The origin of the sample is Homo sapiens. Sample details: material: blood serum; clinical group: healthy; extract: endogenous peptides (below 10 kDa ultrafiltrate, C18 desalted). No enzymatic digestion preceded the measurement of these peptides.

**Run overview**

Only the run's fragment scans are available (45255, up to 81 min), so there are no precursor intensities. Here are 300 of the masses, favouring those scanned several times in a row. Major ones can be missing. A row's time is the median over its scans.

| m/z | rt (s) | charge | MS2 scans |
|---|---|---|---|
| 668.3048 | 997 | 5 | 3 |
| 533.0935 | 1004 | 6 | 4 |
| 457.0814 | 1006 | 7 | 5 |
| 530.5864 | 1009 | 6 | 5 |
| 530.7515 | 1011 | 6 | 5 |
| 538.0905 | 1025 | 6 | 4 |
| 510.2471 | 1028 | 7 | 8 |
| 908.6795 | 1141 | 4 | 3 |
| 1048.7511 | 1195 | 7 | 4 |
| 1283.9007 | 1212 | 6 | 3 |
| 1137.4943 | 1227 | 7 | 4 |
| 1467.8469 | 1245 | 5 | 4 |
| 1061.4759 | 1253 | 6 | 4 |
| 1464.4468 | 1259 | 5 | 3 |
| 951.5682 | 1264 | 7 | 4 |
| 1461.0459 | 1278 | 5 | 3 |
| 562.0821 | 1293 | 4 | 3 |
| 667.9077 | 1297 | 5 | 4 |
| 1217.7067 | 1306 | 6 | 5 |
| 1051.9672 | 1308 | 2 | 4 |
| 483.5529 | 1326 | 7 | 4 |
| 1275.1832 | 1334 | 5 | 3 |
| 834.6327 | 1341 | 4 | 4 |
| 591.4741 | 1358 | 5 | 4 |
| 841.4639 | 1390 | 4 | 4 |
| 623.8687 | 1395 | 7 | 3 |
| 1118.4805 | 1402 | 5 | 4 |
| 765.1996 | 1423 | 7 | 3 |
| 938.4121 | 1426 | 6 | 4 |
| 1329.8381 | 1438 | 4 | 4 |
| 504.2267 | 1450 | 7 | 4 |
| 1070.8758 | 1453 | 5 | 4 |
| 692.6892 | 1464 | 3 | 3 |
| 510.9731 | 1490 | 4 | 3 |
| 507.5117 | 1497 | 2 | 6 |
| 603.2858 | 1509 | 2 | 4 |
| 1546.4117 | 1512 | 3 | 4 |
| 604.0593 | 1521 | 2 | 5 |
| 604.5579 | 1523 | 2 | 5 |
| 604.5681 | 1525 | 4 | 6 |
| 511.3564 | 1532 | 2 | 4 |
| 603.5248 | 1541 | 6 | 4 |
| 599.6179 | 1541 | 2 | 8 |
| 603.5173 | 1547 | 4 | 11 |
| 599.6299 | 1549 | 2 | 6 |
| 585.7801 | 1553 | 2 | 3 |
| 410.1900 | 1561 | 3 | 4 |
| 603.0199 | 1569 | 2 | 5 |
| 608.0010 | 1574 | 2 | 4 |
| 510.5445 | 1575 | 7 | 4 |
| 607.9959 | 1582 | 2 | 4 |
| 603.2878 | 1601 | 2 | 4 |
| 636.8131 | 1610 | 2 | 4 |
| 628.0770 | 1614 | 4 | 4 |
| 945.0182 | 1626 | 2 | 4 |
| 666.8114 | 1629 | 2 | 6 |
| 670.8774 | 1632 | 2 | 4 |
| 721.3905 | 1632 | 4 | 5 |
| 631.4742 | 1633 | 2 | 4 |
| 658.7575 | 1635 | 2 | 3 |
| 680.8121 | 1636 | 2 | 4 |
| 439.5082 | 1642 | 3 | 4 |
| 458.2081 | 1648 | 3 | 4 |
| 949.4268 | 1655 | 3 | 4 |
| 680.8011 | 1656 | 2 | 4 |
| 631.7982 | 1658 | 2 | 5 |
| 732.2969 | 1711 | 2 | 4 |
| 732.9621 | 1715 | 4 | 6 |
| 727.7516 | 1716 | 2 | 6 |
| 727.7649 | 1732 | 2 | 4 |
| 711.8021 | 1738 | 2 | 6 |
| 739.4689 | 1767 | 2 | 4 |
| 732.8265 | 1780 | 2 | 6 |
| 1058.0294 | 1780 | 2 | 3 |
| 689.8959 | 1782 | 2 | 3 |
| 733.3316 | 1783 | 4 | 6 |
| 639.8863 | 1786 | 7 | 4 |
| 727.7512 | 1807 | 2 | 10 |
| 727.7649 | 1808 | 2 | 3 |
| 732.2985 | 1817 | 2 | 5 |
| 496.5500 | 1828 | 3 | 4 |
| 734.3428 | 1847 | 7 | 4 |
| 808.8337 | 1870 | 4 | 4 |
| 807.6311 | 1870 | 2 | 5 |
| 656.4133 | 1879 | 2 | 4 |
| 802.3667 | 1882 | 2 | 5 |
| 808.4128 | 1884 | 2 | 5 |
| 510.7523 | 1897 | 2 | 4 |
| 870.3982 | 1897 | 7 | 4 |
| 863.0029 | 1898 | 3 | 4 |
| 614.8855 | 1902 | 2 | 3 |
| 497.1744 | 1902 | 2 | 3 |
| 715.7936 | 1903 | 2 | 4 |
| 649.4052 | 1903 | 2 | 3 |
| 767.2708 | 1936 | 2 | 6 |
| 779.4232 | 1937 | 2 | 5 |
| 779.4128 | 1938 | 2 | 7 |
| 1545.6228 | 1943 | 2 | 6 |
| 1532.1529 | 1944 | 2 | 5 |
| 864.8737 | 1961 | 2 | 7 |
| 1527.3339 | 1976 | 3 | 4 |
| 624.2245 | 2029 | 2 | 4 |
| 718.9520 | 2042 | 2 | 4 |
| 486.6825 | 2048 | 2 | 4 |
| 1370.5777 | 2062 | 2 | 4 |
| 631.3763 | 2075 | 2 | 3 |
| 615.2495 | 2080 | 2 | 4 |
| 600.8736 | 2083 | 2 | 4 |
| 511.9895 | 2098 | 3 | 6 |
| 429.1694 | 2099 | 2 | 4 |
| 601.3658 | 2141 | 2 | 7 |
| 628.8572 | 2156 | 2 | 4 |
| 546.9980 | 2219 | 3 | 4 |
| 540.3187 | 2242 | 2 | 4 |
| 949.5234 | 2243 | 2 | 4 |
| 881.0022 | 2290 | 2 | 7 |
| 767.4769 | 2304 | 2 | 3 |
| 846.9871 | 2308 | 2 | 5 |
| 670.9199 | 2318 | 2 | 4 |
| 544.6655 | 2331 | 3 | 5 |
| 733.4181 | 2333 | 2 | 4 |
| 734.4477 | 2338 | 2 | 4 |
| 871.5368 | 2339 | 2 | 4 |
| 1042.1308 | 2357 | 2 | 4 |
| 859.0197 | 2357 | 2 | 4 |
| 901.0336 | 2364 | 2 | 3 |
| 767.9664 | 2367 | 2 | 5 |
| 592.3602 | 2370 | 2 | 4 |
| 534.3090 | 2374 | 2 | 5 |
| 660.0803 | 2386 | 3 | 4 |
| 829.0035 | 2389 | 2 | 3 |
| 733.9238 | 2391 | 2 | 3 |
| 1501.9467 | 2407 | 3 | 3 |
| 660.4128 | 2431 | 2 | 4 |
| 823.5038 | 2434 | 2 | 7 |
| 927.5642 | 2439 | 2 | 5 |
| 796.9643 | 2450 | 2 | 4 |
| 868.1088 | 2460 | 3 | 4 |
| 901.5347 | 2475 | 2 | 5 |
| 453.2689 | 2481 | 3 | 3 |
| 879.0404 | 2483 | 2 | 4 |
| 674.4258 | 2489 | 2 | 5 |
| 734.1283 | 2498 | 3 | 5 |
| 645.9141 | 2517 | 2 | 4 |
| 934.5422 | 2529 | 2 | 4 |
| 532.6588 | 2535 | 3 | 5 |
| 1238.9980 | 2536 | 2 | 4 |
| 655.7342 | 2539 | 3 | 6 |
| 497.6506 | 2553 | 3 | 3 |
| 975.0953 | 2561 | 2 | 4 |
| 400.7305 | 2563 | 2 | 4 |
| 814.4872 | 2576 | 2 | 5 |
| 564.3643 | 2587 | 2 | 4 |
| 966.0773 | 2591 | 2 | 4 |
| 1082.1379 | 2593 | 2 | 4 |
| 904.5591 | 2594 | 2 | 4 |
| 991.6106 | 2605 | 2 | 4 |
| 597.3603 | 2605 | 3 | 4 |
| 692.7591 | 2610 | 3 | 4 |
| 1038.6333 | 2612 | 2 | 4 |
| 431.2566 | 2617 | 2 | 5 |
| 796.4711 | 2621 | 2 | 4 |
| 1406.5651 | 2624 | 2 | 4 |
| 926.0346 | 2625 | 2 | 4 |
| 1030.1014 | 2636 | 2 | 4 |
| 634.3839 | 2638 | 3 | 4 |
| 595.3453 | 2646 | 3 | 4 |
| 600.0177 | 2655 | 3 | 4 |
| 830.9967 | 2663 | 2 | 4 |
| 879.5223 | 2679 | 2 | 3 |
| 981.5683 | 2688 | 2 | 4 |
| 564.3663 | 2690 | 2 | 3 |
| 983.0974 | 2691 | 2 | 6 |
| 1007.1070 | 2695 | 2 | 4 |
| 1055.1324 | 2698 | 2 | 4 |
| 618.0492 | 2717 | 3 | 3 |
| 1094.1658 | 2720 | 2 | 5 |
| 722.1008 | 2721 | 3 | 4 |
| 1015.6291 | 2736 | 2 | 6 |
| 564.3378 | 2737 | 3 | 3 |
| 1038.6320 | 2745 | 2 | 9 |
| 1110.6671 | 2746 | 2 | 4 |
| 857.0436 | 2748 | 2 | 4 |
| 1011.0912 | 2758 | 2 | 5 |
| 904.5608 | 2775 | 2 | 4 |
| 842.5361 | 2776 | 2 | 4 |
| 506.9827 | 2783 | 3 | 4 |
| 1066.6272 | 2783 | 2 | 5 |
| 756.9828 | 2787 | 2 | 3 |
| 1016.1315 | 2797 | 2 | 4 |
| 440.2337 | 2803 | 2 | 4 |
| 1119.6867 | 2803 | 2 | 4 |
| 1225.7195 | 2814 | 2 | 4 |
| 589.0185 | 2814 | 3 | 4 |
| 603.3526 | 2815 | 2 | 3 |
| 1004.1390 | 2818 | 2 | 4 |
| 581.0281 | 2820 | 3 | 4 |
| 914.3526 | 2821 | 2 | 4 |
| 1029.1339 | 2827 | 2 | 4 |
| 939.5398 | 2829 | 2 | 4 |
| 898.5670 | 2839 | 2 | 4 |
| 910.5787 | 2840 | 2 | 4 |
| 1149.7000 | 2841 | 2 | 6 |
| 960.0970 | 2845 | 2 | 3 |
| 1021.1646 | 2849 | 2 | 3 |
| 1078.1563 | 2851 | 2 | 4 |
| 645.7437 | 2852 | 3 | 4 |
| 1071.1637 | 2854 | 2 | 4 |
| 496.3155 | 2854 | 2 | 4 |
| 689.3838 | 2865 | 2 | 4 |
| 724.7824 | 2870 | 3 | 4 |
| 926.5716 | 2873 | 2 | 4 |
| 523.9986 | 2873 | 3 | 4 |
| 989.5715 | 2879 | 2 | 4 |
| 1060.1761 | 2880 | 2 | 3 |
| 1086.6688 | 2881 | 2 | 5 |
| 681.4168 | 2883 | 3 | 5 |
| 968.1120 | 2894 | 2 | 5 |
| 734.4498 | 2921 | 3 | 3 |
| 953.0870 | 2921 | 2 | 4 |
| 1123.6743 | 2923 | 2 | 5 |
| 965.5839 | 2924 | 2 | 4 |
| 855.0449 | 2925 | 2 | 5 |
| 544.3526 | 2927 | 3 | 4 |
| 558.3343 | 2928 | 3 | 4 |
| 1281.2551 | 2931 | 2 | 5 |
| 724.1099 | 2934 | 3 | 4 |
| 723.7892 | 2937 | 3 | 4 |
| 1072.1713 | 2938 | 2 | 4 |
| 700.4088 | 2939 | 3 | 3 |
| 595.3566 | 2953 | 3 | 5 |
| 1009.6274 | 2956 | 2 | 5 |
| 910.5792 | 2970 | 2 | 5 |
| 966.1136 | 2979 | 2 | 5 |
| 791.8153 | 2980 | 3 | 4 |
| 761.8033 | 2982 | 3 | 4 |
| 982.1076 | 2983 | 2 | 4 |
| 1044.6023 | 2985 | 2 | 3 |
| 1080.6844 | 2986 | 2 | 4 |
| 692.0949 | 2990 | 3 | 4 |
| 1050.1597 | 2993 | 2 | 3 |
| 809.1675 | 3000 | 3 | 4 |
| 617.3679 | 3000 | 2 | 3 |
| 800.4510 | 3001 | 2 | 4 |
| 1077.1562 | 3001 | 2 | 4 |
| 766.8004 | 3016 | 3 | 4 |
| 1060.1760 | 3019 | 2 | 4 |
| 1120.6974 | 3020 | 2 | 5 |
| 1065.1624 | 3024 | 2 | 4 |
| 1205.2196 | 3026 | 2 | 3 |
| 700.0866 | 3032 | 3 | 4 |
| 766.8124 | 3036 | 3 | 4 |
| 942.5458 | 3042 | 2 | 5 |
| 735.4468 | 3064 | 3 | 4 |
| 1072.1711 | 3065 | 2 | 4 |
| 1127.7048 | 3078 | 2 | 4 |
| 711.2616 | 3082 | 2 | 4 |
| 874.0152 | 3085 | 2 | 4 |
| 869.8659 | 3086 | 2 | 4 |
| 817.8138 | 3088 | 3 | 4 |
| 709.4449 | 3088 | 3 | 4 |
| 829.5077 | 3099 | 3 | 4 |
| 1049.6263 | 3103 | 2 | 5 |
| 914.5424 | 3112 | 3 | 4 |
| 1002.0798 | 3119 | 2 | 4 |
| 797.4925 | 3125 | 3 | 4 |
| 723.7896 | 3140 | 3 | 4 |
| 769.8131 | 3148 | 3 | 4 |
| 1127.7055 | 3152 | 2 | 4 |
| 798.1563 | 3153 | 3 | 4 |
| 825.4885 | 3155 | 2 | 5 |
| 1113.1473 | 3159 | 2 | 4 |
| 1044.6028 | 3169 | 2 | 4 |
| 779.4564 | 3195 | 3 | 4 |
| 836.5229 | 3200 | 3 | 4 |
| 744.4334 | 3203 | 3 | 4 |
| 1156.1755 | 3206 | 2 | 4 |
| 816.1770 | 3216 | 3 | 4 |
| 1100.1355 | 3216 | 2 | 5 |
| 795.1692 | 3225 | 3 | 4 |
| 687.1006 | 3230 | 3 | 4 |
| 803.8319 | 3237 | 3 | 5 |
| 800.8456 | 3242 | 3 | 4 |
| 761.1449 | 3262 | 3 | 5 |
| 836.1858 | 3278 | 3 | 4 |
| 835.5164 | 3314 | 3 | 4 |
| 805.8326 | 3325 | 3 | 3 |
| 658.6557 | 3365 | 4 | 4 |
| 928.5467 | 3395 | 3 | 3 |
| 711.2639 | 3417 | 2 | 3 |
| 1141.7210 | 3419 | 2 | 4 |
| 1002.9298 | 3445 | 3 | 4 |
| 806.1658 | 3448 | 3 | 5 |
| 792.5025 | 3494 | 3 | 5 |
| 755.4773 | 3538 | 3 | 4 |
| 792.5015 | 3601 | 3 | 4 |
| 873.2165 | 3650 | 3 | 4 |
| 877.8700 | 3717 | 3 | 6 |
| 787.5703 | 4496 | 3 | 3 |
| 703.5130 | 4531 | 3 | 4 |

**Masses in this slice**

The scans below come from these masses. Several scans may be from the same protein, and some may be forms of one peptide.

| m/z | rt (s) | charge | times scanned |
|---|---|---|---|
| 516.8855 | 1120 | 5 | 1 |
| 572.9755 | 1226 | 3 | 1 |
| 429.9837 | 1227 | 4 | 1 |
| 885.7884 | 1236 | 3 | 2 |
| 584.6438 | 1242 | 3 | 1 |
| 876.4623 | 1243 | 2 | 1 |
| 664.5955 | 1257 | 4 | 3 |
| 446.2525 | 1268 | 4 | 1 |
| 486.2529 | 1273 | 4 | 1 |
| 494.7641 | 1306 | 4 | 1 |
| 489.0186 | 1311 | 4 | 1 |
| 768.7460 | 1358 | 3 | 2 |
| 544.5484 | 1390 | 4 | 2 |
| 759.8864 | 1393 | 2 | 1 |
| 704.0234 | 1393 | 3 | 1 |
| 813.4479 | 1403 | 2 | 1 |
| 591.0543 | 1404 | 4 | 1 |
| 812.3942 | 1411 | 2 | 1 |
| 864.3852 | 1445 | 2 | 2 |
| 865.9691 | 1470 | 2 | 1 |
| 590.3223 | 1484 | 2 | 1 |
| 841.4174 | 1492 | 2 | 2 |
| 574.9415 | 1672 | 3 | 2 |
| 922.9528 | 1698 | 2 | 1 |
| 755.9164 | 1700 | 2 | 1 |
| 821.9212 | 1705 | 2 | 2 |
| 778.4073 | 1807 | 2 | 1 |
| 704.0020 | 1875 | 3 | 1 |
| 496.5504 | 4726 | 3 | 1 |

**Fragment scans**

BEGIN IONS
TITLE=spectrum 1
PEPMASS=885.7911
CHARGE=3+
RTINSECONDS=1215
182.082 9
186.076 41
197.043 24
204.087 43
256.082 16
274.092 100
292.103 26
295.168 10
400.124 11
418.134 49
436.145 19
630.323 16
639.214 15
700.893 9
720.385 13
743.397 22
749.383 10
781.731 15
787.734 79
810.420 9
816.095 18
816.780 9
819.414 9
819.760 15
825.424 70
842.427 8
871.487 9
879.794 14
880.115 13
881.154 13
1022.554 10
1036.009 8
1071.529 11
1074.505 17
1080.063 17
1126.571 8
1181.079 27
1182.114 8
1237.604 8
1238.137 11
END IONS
Assigned peaks: y1 +Y 182.08, y2 +L 295.17, y20²⁺ 1126.57, b13²⁺ 700.89, b19²⁺ 1022.55, b20²⁺ +D 1080.06, b22²⁺ +SD 1181.08, b23²⁺ +L 1237.60, y21-NH3²⁺ 1182.11, b10-NH3 1071.53, b14-H2O²⁺ 720.39, prec-H2O³⁺ 879.79, prec-NH3³⁺ 880.12
Peptide call: SSTKGQTKRNLAKGKEESLDSDLY
Probability: 0.90
From: Platelet basic protein (PPBP, P02775)

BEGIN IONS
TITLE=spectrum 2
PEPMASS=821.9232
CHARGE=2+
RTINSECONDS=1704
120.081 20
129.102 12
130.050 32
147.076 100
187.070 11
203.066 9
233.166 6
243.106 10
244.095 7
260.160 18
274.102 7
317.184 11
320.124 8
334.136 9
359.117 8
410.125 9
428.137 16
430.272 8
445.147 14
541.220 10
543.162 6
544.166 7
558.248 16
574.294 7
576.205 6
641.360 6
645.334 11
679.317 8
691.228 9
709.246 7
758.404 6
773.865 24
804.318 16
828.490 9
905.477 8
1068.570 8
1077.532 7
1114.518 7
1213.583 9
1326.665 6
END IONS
Assigned peaks: y1 +Q 147.08, y2 +L 260.16, y3 +G 317.18, y4 +I 430.27, y8 828.49, b2 +SD 203.07, b5 +NQL 558.25, b10 1114.52, b11 +V 1213.58, b12 +I 1326.67, y1-NH3 130.05, y10-NH3 1068.57, b4-NH3 428.14, b5-NH3 541.22, internal-EG 187.07, internal-NQ 243.11
Peptide call: SDNQLQEGKNVIGLQ
Probability: 0.99
From: Transgelin-2 (TAGLN2, P37802)

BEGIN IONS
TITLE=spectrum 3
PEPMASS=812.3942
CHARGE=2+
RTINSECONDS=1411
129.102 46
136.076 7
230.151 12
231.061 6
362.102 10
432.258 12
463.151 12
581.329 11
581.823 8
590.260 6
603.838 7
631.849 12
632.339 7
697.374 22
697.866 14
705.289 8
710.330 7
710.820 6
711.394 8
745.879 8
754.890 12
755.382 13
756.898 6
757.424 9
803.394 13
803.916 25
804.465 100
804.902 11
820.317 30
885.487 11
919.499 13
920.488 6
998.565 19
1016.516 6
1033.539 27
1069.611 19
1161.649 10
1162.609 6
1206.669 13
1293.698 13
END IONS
Assigned peaks: y4 432.26, y7 +PFK 804.47, y8 +D 919.50, y9 +N 1033.54, y10 +K 1161.65, y10²⁺ 581.33, y11²⁺ +T 631.85, y12²⁺ +M 697.37, y13²⁺ +D 754.89, b2 +DD 231.06, b3 +M 362.10, b4 +T 463.15, b6 +KN 705.29, b7 +D 820.32, b12²⁺ 710.33, y9-NH3 1016.52, y13-H2O²⁺ 745.88, prec-H2O²⁺ 803.39, internal-TK 230.15, y10²⁺ iso1 581.82, y12²⁺ iso1 697.87, b12²⁺ iso1 710.82, y13²⁺ iso1 755.38, y8 iso1 920.49
Peptide call: DDMTKNDPFKARVS
Probability: 0.99
From: Zyxin (ZYX, Q15942)

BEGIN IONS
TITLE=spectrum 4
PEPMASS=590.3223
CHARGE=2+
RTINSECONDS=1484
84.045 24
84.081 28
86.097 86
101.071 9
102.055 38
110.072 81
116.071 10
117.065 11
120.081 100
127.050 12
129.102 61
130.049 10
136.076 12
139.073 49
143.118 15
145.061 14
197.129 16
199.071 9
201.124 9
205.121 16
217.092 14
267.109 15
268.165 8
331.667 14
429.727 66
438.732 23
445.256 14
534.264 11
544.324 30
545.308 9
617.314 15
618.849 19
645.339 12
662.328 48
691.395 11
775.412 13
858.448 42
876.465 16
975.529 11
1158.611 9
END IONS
Assigned peaks: y2 +VS 205.12, b2 +HE 267.11, b5 +PVA 534.26, b7 +GA 662.33, b7²⁺ 331.67, b8 +I 775.41, b9 +T 876.47, b9²⁺ 438.73, b10 +V 975.53, b9-H2O 858.45, b9-H2O²⁺ 429.73, internal-PV 197.13, internal-TV 201.12, internal-PVA 268.17, E-H2O immonium 84.05, L/I immonium 86.10, E immonium 102.06, H immonium 110.07
Peptide call: HEPVAGAITVVS
Probability: 0.99
From: Leucine-rich repeat flightless-interacting protein 2 (LRRFIP2, Q9Y608)

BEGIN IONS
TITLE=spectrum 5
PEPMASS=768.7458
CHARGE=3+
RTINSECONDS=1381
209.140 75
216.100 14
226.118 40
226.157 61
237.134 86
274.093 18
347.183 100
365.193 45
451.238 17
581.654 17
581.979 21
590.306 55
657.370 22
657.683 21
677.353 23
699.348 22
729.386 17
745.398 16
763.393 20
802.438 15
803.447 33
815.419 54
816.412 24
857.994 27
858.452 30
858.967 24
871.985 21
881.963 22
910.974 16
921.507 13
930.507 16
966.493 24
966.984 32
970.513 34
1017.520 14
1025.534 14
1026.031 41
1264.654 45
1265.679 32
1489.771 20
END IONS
Assigned peaks: y6 699.35, y11 1264.65, y13 +PK 1489.77, y13²⁺ 745.40, y15²⁺ +PQ 857.99, y17²⁺ +PQ 970.51, b2 +HV 237.13, b3 +Q 365.19, b5 +PQ 590.31, b7 +PQ 815.42, b11 1265.68, b14²⁺ +VQL 803.45, b15²⁺ +H 871.99, b16²⁺ +V 921.51, y18-H2O²⁺ 1025.53, y18-NH3²⁺ 1026.03, b3-H2O 347.18, a2 209.14, internal-QS 216.10, internal-QP 226.12, internal-PK 226.16, b7 iso1 816.41
Peptide call: HVQPQPQPKPQVQLHVQSQT
Probability: 0.90
From: Zyxin (ZYX, Q15942)

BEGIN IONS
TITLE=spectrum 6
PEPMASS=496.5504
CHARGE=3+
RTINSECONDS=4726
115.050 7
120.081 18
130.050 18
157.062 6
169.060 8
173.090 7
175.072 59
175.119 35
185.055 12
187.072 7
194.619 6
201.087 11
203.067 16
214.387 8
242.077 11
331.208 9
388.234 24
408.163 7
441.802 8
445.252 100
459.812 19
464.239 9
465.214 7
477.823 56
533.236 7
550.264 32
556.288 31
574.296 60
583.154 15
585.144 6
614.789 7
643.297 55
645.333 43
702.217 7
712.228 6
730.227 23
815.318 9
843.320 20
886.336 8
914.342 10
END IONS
Assigned peaks: y3 +KPS 331.21, y4 +N 445.25, y5 +E 574.30, b12²⁺ 643.30, y5-H2O 556.29, y8-NH3²⁺ 464.24, y11-NH3²⁺ 614.79
Peptide call: NGAGEDNQQENKPS
Probability: 0.90
From: Zinc finger protein 532 (ZNF532, Q9HCE3)

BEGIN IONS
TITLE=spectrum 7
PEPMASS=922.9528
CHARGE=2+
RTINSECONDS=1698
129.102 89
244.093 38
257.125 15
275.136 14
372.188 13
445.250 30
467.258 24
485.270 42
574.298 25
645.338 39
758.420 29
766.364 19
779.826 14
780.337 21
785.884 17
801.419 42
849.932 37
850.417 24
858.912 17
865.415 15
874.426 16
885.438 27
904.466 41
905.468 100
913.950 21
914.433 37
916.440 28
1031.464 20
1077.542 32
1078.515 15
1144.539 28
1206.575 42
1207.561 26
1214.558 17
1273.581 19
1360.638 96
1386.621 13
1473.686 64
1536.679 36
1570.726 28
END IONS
Assigned peaks: y3 +QAG 275.14, y6 +DAL 574.30, y7 +A 645.34, y8 +R 801.42, y9 +D 916.44, y10 +D 1031.46, y11 +L 1144.54, y12 +E 1273.58, y13 +S 1360.64, y14 +L 1473.69, y16²⁺ +QK 865.42, b2 +DQ 244.09, b3 +K 372.19, b4 +L 485.27, b12 1386.62, b14 +AL 1570.73, b14²⁺ 785.88, b15²⁺ +Q 849.93, b16²⁺ +A 885.44, y3-H2O 257.13, b4-H2O 467.26, prec-H2O²⁺ 913.95, prec-NH3²⁺ 914.43
Peptide call: DQKLSELDDRADALQAG
Probability: 0.99
From: Vesicle-associated membrane protein 1 (VAMP1, P23763) (or a close relative)

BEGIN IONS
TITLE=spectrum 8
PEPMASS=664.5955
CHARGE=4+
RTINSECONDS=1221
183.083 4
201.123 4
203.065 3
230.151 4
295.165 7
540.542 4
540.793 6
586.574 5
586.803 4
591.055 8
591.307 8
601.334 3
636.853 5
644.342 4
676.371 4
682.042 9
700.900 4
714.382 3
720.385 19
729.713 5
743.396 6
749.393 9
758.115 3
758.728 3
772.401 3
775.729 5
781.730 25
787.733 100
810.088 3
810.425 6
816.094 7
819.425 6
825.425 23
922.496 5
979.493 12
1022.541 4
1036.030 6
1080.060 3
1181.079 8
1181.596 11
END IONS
Same neutral mass as scan 1, in a different charge state and at about the same time. Recurring here: scan 1's b13²⁺, b19²⁺, b20²⁺, b22²⁺ and y2.
Assigned peaks: y2 +LY 295.17, b11²⁺ 601.33, b12²⁺ +A 636.85, b13²⁺ +K 700.90, b17²⁺ 922.50, b18³⁺ +S 644.34, b19²⁺ +L 1022.54, b19³⁺ 682.04, b20²⁺ +D 1080.06, b20³⁺ 720.39, b21³⁺ +S 749.39, b22²⁺ +D 1181.08, b22³⁺ 787.73, b23³⁺ +L 825.43, y21-H2O²⁺ 1181.60, internal-SL 201.12, internal-DS 203.07, internal-TK 230.15
Peptide call: SSTKGQTKRNLAKGKEESLDSDLY
Probability: 0.90
From: Platelet basic protein (PPBP, P02775)

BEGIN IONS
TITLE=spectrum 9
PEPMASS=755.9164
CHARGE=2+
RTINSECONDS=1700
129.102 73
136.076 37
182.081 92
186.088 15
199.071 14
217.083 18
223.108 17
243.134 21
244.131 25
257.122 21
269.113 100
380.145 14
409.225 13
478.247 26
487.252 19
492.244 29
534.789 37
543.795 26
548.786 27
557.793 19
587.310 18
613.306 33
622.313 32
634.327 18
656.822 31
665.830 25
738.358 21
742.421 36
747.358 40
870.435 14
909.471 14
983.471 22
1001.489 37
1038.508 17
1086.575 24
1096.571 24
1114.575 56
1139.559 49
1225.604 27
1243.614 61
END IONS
Assigned peaks: y2 +PQ 244.13, y5 +SQK 587.31, b2 +GQ 186.09, b3 +A 257.12
Peptide call: GQALEQAIISQKPQ
Probability: 0.90
From: Tyrosine-protein kinase SYK (SYK, P43405)

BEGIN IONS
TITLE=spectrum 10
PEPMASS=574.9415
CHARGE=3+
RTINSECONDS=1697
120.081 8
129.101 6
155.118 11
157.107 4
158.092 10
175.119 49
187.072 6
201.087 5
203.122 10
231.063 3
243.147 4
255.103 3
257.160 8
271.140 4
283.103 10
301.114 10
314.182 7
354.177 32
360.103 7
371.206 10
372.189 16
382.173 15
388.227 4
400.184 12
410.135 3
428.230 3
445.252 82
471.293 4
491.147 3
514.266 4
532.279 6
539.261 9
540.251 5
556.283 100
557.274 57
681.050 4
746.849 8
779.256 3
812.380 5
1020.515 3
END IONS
Assigned peaks: y9 1020.52, y13²⁺ 746.85, y14²⁺ +M 812.38, a2 203.12
Peptide call: VMDDEIESEAKKESL
Probability: 0.60
From: Nexilin (NEXN, Q0ZGT2), if the peptide is right

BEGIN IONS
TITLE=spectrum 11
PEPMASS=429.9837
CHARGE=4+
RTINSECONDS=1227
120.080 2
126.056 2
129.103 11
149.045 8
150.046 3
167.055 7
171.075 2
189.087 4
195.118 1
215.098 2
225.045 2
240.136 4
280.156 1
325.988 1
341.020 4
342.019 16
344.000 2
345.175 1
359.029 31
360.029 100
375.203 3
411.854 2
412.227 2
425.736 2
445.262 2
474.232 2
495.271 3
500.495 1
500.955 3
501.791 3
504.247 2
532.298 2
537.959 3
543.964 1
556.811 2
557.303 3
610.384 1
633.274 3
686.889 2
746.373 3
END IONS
Assigned peaks: y3 +ERA 375.20, y4 +E 504.25, y5 +E 633.27, y6 +I 746.37, y8²⁺ +KK 501.79, y11²⁺ +EIQ 686.89, y12³⁺ +K 500.96, y13³⁺ +E 543.96, b3 +SEK 345.18, b4 +E 474.23, y9-H2O²⁺ 556.81, y9-NH3²⁺ 557.30, a2 189.09, prec-NH3⁴⁺ 425.74
Peptide call: SEKEIQKKIEEERA
Probability: 0.90
From: Nexilin (NEXN, Q0ZGT2)

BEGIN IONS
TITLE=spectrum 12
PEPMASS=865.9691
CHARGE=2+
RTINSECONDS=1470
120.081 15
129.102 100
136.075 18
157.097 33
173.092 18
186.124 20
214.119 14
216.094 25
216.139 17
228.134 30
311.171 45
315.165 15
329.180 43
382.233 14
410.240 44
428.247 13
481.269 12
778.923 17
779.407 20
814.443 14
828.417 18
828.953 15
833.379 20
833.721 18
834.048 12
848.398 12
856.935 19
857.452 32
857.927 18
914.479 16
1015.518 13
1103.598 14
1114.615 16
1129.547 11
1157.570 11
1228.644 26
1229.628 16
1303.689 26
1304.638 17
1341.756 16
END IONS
Assigned peaks: y10 1103.60, y12 +AE 1303.69, b2 +GV 157.10, b3 +A 228.13, b4 +T 329.18, b5 +V 428.25, b9 857.45, b11 +KE 1114.62, b13 +QV 1341.76, b15²⁺ +TN 778.92, y15-NH3²⁺ 779.41, y16-NH3²⁺ 828.95, b4-H2O 311.17, b5-H2O 410.24, b6-H2O 481.27, a2 129.10, prec-H2O²⁺ 856.94, internal-AT 173.09, internal-NV-CO 186.12, internal-NV 214.12, internal-TN 216.09, internal-VTN 315.17
Peptide call: GVATVAEKTKEQVTNVG
Probability: 0.99
From: Alpha-synuclein (SNCA, P37840)

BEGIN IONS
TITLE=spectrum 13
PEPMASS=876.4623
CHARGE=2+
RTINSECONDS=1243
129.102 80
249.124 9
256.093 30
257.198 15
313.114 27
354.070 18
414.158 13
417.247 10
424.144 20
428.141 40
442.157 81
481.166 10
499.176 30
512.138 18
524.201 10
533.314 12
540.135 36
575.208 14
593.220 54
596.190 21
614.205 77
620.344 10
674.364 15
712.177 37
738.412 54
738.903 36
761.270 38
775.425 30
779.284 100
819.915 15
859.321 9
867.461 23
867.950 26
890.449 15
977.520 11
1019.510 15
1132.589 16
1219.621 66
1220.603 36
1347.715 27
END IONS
Assigned peaks: y3 +REL 417.25, y6 +KTE 775.43, y7 +D 890.45, y8 +E 1019.51, y9 +L 1132.59, y10 +S 1219.62, y11 +K 1347.72, y11²⁺ 674.36, y12²⁺ +K 738.41, b4 533.31, b5 +S 620.34, a2 249.12, prec-H2O²⁺ 867.46, prec-NH3²⁺ 867.95, y12²⁺ iso1 738.90
Peptide call: FEKKSLEDKTEREL
Probability: 0.99
From: Prothrombin (F2, P00734)

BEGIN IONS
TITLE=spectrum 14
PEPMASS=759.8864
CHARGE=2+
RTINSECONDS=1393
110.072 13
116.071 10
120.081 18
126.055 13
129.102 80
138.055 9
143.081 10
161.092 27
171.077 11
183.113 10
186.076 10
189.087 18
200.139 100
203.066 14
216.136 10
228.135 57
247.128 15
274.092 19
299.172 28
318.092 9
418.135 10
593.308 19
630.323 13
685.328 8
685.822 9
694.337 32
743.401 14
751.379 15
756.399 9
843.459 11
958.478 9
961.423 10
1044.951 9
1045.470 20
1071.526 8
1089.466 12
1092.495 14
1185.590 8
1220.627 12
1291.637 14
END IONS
Assigned peaks: y2 +DL 247.13, y10 1092.50, y12 +AK 1291.64, b2 +NL 228.14, b3 +A 299.17, b11 1185.59, b11²⁺ 593.31, b13²⁺ +SD 694.34, b13-H2O²⁺ 685.33, b13-NH3²⁺ 685.82, a2 200.14, prec-NH3²⁺ 751.38, internal-DS 203.07, internal-DSD 318.09
Peptide call: NLAKGKEESLDSDL
Probability: 0.90
From: Platelet basic protein (PPBP, P02775)

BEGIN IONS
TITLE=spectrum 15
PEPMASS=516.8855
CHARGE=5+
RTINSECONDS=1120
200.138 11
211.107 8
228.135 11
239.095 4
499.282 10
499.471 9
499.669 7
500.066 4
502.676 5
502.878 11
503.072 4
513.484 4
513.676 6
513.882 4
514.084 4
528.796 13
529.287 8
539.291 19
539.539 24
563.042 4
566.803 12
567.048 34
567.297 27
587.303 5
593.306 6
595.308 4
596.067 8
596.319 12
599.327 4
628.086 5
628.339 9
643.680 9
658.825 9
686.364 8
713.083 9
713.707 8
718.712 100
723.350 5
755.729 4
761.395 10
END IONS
Assigned peaks: y9²⁺ 528.80, y10²⁺ +E 593.31, y11²⁺ +M 658.83, y12²⁺ +E 723.35, y16³⁺ 643.68, y17³⁺ +Q 686.36, y18³⁺ +P 718.71, y19³⁺ +Q 761.40, y21⁵⁺ +KV 502.68, b2 +AK 200.14, prec-NH3⁵⁺ 513.48, internal-MRQL 529.29, y21⁵⁺ iso1 502.88, y21⁵⁺ iso2 503.07, prec-NH3⁵⁺ iso1 513.68, prec-NH3⁵⁺ iso2 513.88, prec-NH3⁵⁺ iso3 514.08
Peptide call: AKVQPQARKKEMEMRQLQRGPA
Probability: 0.90
From: Carboxypeptidase N catalytic chain (CPN1, P15169)

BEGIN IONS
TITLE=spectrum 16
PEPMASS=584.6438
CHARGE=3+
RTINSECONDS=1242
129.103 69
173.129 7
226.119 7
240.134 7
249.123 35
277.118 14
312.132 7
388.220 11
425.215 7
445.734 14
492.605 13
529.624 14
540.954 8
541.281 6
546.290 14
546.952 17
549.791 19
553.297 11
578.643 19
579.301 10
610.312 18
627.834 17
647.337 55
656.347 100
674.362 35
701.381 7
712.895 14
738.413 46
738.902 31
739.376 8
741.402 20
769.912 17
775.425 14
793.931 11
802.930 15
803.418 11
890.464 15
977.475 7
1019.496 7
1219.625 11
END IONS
Same neutral mass as scan 13, at another charge and at about the same time. Shared peaks include scan 13's y6, y7, y8, y10, y11²⁺ and y12²⁺.
Assigned peaks: y4 546.29, y5 +T 647.34, y6 +K 775.43, y6²⁺ 388.22, y7 +D 890.46, y7²⁺ 445.73, y8 +E 1019.50, y10 +SL 1219.63, y10²⁺ 610.31, y11²⁺ +K 674.36, y12²⁺ +K 738.41, y12³⁺ 492.61, y13²⁺ +E 802.93, b2 +FE 277.12, b8 977.48, b9²⁺ +K 553.30, y13-H2O²⁺ 793.93, a2 249.12, prec-H2O³⁺ 578.64, y12²⁺ iso1 738.90, y13²⁺ iso1 803.42
Peptide call: FEKKSLEDKTEREL
Probability: 0.99
From: Prothrombin (F2, P00734)

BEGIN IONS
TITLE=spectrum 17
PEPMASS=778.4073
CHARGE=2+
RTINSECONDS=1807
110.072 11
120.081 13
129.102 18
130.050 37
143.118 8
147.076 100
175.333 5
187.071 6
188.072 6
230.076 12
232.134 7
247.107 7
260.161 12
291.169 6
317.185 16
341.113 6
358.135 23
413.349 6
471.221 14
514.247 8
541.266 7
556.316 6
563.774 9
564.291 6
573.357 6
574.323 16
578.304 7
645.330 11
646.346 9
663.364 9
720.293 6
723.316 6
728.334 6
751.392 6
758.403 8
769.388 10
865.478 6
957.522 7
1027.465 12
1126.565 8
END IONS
Relative to scan 2, this peptide measures about 87.03 Da lighter. Recurring here: that scan's y1, y2 and y3. Moved by the same mass: that scan's b5 to 471.22 (b4 here), b10 to 1027.47 (b9 here), b11 to 1126.57 (b10 here).
Assigned peaks: y1 +Q 147.08, y2 +L 260.16, y3 +G 317.19, y9 957.52, b2 +DN 230.08, b3 +Q 358.14, b4 +L 471.22, b6 +QE 728.33, b9 +GKN 1027.47, b9²⁺ 514.25, b10 +V 1126.57, b10²⁺ 563.77, y1-NH3 130.05, b3-NH3 341.11, prec-H2O²⁺ 769.39, internal-EG 187.07
Peptide call: DNQLQEGKNVIGLQ
Probability: 0.99
From: Transgelin-2 (TAGLN2, P37802)

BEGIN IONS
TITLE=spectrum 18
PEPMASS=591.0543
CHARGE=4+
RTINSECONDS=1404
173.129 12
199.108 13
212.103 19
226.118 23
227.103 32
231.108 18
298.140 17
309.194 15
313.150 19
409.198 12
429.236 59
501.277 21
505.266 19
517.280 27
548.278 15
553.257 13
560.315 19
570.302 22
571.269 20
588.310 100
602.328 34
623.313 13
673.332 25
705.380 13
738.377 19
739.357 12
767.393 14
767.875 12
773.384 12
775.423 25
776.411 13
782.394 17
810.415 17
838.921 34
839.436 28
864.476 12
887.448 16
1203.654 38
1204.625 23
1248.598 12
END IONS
Assigned peaks: y4 429.24, y6 +GH 623.31, y8 +KL 864.48, y11 +PNQ 1203.65, y11²⁺ 602.33, y14²⁺ +GSQ 738.38, y16²⁺ +GS 810.42, y17²⁺ +G 838.92, y18²⁺ +P 887.45, b5 517.28, b6 +A 588.31, y5-H2O 548.28, y15-NH3²⁺ 773.38, b6-H2O 570.30, b6-NH3 571.27, b9-NH3 782.39, a6 560.32, internal-PE-CO 199.11, internal-PN 212.10, internal-QP 226.12, internal-PE 227.10, internal-PEA 298.14, internal-SQP 313.15, y17²⁺ iso1 839.44
Peptide call: KFSPGAPGGSGSQPNQKLGHPEAL
Probability: 0.90
From: Zyxin (ZYX, Q15942)

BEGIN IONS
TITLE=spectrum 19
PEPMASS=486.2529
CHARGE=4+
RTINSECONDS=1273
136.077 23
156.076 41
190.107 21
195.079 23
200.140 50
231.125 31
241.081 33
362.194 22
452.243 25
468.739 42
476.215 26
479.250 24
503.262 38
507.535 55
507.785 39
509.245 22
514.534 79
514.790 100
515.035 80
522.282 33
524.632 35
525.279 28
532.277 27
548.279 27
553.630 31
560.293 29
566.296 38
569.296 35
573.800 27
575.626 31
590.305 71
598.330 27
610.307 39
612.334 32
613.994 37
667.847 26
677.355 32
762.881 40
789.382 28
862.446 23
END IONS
Assigned peaks: y5 590.31, b2 +AK 200.14, b6 610.31, b7²⁺ +I 362.19, b10²⁺ +SER 548.28, b11²⁺ +K 612.33, b14³⁺ +EIE 532.28, b15²⁺ +E 862.45, b12-H2O²⁺ 667.85, b14-NH3²⁺ 789.38
Peptide call: AKHSGEISERKEIEELS
Probability: 0.99
From: B-cell scaffold protein with ankyrin repeats (BANK1, Q8NDB2)

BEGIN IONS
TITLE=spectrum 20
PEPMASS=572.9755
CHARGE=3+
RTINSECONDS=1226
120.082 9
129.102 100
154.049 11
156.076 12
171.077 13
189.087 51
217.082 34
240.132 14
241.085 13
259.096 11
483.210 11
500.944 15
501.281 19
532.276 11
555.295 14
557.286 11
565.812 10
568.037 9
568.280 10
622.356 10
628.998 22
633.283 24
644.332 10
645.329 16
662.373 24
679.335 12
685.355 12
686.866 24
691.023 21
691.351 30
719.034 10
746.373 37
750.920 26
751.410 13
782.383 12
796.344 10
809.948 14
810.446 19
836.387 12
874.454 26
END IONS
Same neutral mass as scan 11, at another charge and at about the same time. Shared peaks include that scan's y5, y6 and y12³⁺.
Assigned peaks: y5 633.28, y6 +I 746.37, y7 +K 874.45, y9²⁺ +QK 565.81, y10²⁺ +I 622.36, y11²⁺ +E 686.87, y12²⁺ +K 750.92, y12³⁺ 500.94, b2 +SE 217.08, a2 189.09, y12³⁺ iso1 501.28, y12²⁺ iso1 751.41
Peptide call: SEKEIQKKIEEERA
Probability: 0.99
From: Nexilin (NEXN, Q0ZGT2)

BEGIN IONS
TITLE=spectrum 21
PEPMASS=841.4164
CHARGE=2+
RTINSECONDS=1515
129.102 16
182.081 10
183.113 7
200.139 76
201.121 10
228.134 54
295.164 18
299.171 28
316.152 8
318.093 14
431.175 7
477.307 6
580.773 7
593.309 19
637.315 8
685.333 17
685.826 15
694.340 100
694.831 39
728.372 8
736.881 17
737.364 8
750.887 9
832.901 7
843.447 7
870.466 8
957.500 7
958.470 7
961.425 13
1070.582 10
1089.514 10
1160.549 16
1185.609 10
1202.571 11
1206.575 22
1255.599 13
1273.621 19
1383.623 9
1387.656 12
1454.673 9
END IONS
Relative to scan 14, the neutral mass is about 163.06 Da heavier. The peaks in common include that scan's b2, b3, b11, b11²⁺ and b13²⁺.
Assigned peaks: y1 +Y 182.08, y2 +L 295.16, b2 +NL 228.13, b3 +A 299.17, b8 870.47, b9 +S 957.50, b10 +L 1070.58, b11 +D 1185.61, b11²⁺ 593.31, b13 +SD 1387.66, b13²⁺ 694.34, b14²⁺ +L 750.89, b13-H2O²⁺ 685.33, b13-NH3²⁺ 685.83, a2 200.14, prec-NH3²⁺ 832.90, internal-SL-H2O 183.11, internal-SL 201.12, internal-SLD 316.15, internal-DSD 318.09, internal-LDSD 431.18, b13²⁺ iso1 694.83
Peptide call: NLAKGKEESLDSDLY
Probability: 0.99
From: Platelet basic protein (PPBP, P02775)

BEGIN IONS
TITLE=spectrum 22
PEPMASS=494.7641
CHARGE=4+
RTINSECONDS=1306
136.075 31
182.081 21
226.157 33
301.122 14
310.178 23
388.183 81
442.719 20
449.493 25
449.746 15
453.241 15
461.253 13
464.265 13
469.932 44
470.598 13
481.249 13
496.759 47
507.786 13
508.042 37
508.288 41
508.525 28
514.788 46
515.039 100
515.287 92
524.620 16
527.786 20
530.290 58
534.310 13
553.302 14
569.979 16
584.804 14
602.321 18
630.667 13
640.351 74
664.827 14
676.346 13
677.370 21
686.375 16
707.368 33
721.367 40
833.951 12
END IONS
Assigned peaks: y1 +Y 182.08, y2 +K 310.18, b4 388.18, b9²⁺ 530.29, b12²⁺ +PDG 664.83, b13²⁺ +L 721.37, b13³⁺ 481.25, b15²⁺ +PK 833.95, y10-NH3²⁺ 602.32, Y immonium 136.08
Peptide call: SGKDPDRFRPDGLPKKY
Probability: 0.90
From: Serum amyloid A-4 protein (SAA4, P35542)

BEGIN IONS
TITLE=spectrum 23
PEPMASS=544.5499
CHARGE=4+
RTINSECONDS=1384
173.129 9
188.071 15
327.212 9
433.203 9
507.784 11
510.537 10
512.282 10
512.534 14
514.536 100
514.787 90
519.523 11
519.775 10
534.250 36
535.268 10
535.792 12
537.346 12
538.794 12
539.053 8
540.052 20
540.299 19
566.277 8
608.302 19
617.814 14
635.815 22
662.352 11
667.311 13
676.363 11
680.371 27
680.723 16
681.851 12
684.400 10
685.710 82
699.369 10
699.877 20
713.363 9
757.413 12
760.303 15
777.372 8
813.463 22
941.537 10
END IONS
Assigned peaks: y3 +ERE 433.20, y4 +T 534.25, y5 +K 662.35, y6 +D 777.37, y10²⁺ 617.81, y11²⁺ +K 681.85, b3 +GLR 327.21, b5 +PL 537.35, b6 +F 684.40, b7 +E 813.46, b8 +K 941.54, b13²⁺ 757.41, prec-H2O⁴⁺ 540.05, prec-NH3⁴⁺ 540.30
Peptide call: GLRPLFEKKSLEDKTERE
Probability: 0.99
From: Prothrombin (F2, P00734)

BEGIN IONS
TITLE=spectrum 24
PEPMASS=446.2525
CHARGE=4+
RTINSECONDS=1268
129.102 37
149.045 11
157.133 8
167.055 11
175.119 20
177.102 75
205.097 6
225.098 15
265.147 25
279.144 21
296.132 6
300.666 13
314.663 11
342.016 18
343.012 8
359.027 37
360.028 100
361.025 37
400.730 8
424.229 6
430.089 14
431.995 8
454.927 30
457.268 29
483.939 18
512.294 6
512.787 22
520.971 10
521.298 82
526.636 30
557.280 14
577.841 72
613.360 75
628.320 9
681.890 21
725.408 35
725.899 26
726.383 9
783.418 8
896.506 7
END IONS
Assigned peaks: y1 +R 175.12, y6²⁺ 400.73, y7²⁺ +L 457.27, y8²⁺ +Q 521.30, y9²⁺ +L 577.84, y10²⁺ +A 613.36, y11²⁺ +H 681.89, y11³⁺ 454.93, y12²⁺ +S 725.41, y12³⁺ 483.94, y13³⁺ +K 526.64, y14⁴⁺ +F 432.00, b2 +GF 205.10, b5 +KSH 557.28, b5²⁺ 279.14, b6 +A 628.32, b6²⁺ 314.66, y6-NH3 783.42, y7-NH3 896.51, y8-NH3²⁺ 512.79, a2 177.10, internal-SH 225.10, internal-SHA 296.13, internal-KSHA 424.23, internal-NRQI 512.29, y12²⁺ iso1 725.90
Peptide call: GFKSHALQLNNRQIR
Probability: 0.99
From: Complement C4-A (C4A, P0C0L4) (or a close relative)

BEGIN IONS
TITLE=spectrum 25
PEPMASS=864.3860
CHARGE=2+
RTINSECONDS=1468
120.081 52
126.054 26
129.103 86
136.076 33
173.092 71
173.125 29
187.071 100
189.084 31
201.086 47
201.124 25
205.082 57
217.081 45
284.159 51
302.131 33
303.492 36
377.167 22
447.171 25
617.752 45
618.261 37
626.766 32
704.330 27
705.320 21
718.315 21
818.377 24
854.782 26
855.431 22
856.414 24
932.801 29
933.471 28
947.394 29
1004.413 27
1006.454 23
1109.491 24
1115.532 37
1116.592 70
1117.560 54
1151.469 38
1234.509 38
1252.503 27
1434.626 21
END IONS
Assigned peaks: y2 +EG 205.08, y4 +TA 377.17, b2 +SE 217.08, b4 +ET 447.17, b8 947.39, b9 +G 1004.41, b10 +F 1151.47, b11 +T 1252.50, b11²⁺ 626.77, y2-H2O 187.07, y10-H2O 1006.45, b11-H2O 1234.51, b11-H2O²⁺ 617.75, b11-NH3²⁺ 618.26, b13-H2O 1434.63, b13-NH3²⁺ 718.32, a2 189.08, internal-TA 173.09, internal-TV-CO 173.13, internal-AE 201.09, internal-TV 201.12, internal-TAE 302.13, F immonium 120.08
Peptide call: SEETKENEGFTVTAEG
Probability: 0.99
From: Complement C3 (C3, P01024)

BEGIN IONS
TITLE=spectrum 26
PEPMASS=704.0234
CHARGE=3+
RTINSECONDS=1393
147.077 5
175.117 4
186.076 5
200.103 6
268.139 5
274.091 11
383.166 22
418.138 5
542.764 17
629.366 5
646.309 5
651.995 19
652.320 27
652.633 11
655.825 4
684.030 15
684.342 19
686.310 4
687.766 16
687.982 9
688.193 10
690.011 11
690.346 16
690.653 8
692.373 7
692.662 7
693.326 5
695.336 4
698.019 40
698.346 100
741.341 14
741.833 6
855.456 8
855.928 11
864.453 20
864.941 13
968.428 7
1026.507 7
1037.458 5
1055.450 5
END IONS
Assigned peaks: y1 +R 175.12, y5 629.37, y10 1026.51, y16²⁺ 864.45, b2 +[Gln->pyro-Glu]-QR 268.14, b3 +D 383.17, b9²⁺ 542.76, b14²⁺ 741.34, y16-H2O²⁺ 855.46, y16-NH3²⁺ 855.93, b12-H2O²⁺ 646.31, prec-H2O³⁺ 698.02, prec-NH3³⁺ 698.35, b14²⁺ iso1 741.83, y16²⁺ iso1 864.94
Peptide call: [Gln->pyro-Glu]-QRDPVGRYEPAGGDANRLR
Probability: 0.90
From: Latent-transforming growth factor beta-binding protein 2 (LTBP2, Q14767)

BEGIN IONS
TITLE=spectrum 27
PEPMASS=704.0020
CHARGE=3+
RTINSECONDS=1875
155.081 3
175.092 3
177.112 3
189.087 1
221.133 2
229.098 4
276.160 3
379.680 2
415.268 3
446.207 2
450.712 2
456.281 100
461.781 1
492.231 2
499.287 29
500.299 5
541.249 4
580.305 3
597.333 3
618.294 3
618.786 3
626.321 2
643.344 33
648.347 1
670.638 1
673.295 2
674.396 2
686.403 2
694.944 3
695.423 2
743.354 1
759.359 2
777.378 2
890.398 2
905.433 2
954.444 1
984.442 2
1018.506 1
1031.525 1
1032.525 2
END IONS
Assigned peaks: y2 +KE 276.16, y5 +MQL 648.35, y6 +E 777.38, y7 +Q 905.43, y8 +I 1018.51, y14²⁺ 890.40, y15²⁺ +K 954.44, b4 446.21, y4-H2O 499.29, y6-H2O 759.36, a2 175.09, y4-H2O iso1 500.30
Peptide call: AMKDEEKMEIQEMQLKE
Probability: 0.99
From: Tropomyosin alpha-4 chain (TPM4, P67936) (or a close relative)

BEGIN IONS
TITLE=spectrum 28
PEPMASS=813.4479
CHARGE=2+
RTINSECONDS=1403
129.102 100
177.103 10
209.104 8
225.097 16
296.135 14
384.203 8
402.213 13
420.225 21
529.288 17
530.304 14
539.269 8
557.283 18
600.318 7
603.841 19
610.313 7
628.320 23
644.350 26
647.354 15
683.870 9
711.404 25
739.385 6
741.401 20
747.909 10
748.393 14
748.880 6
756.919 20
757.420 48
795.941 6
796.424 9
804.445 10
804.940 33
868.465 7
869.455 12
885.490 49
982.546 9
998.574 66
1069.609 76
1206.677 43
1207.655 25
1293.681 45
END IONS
Relative to scan 24, the neutral mass is about 156.10 Da lighter. Shared peaks include scan 24's b5 and b6. Moved by the same mass, divided by the ion's charge: that scan's y11²⁺ to 603.84 (y10²⁺ here), y12²⁺ to 647.35 (y11²⁺ here).
Assigned peaks: y4 530.30, y5 +N 644.35, y6 +L 757.42, y7 +Q 885.49, y8 +L 998.57, y9 +A 1069.61, y10 +H 1206.68, y10²⁺ 603.84, y11²⁺ +S 647.35, y12²⁺ +K 711.40, b4 420.23, b5 +H 557.28, b6 +A 628.32, b7 +L 741.40, b8 +Q 869.46, b9 +L 982.55, b12²⁺ +NNR 683.87, b13²⁺ +Q 747.91, y7-NH3 868.47, b4-H2O 402.21, b5-H2O 539.27, b6-H2O 610.31, b13-NH3²⁺ 739.39, a2 177.10, a5 529.29, a6 600.32, prec-H2O²⁺ 804.45, prec-NH3²⁺ 804.94, internal-HA 209.10, internal-SH 225.10, internal-SHA 296.14
Peptide call: GFKSHALQLNNRQI
Probability: 0.99
From: Complement C4-A (C4A, P0C0L4) (or a close relative)

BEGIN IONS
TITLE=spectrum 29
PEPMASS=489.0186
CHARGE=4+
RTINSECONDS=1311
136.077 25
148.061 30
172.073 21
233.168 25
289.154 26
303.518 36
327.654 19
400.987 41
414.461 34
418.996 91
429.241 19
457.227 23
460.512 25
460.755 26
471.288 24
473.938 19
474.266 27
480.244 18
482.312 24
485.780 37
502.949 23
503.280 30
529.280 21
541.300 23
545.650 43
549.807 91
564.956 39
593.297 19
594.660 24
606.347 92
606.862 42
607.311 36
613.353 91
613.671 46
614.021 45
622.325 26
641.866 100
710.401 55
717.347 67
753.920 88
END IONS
Assigned peaks: y7²⁺ 429.24, y8²⁺ +L 485.78, y9²⁺ +Q 549.81, y10²⁺ +L 606.35, y11²⁺ +A 641.87, y12²⁺ +H 710.40, y12³⁺ 473.94, y13²⁺ +S 753.92, y13³⁺ 502.95, y14³⁺ +K 545.65, y15³⁺ +F 594.66, y16³⁺ +G 613.67, y16⁴⁺ 460.51, b2 +NG 172.07, y9-NH3²⁺ 541.30, b6-NH3²⁺ 327.65, y16⁴⁺ iso1 460.76, y12³⁺ iso1 474.27, y13³⁺ iso1 503.28
Peptide call: NGFKSHALQLNNRQIRG
Probability: 0.99
From: Complement C4-A (C4A, P0C0L4) (or a close relative)

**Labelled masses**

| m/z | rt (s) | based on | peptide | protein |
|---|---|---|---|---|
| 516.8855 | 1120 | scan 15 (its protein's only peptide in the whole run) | AKVQPQARKKEMEMRQLQRGPA | CPN1 (rests on one peptide) |
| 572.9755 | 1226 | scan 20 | SEKEIQKKIEEERA | NEXN |
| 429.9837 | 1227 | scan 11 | SEKEIQKKIEEERA | NEXN |
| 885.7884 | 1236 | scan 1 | SSTKGQTKRNLAKGKEESLDSDLY | PPBP |
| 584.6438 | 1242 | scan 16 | FEKKSLEDKTEREL | F2 |
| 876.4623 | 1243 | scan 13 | FEKKSLEDKTEREL | F2 |
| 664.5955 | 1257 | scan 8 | SSTKGQTKRNLAKGKEESLDSDLY | PPBP |
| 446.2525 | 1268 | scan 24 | GFKSHALQLNNRQIR | C4A (or a close relative) |
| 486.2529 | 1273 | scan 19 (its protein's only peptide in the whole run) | AKHSGEISERKEIEELS | BANK1 (rests on one peptide) |
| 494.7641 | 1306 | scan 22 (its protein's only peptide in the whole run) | SGKDPDRFRPDGLPKKY | SAA4 (rests on one peptide) |
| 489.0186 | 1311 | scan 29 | NGFKSHALQLNNRQIRG | C4A (or a close relative) |
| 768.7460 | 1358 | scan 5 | HVQPQPQPKPQVQLHVQSQT | ZYX |
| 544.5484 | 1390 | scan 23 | GLRPLFEKKSLEDKTERE | F2 |
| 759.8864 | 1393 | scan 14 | NLAKGKEESLDSDL | PPBP |
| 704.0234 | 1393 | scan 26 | [Gln->pyro-Glu]-QRDPVGRYEPAGGDANRLR | LTBP2 |
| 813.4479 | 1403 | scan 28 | GFKSHALQLNNRQI | C4A (or a close relative) |
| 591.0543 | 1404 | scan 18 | KFSPGAPGGSGSQPNQKLGHPEAL | ZYX |
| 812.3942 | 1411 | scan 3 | DDMTKNDPFKARVS | ZYX |
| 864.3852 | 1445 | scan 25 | SEETKENEGFTVTAEG | C3 |
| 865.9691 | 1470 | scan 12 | GVATVAEKTKEQVTNVG | SNCA |
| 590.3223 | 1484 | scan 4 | HEPVAGAITVVS | LRRFIP2 |
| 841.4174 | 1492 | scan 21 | NLAKGKEESLDSDLY | PPBP |
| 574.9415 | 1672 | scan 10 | VMDDEIESEAKKESL (uncertain) | NEXN, if the peptide is right |
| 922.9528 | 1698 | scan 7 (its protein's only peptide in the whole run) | DQKLSELDDRADALQAG | VAMP1 (or a close relative) (rests on one peptide) |
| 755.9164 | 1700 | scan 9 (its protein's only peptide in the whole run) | GQALEQAIISQKPQ | SYK (rests on one peptide) |
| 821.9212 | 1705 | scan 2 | SDNQLQEGKNVIGLQ | TAGLN2 |
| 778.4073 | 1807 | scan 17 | DNQLQEGKNVIGLQ | TAGLN2 |
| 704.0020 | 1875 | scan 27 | AMKDEEKMEIQEMQLKE | TPM4 (or a close relative) |
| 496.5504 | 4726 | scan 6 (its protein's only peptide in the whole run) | NGAGEDNQQENKPS | ZNF532 (rests on one peptide) |

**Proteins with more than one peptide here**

- Scans 1, 8, 14 and 21: 3 peptides of Platelet basic protein (PPBP, P02775). These scans cover residues 35-58 of its 128 residues.
- Scans 2 and 17: 2 peptides of Transgelin-2 (TAGLN2, P37802). These scans cover residues 163-177 of its 199 residues.
- Scans 3, 5 and 18: 3 peptides of Zyxin (ZYX, Q15942). These scans cover residues 156-169, 223-242 and 279-302 of its 572 residues.
- Scans 13, 16 and 23: 2 peptides of Prothrombin (F2, P00734). These scans cover residues 337-355 of its 622 residues.
- Scans 24, 28 and 29: 3 peptides of Complement C4-A (C4A, P0C0L4). These scans cover residues 1337-1353 of its 1744 residues. Each could also come from a close relative.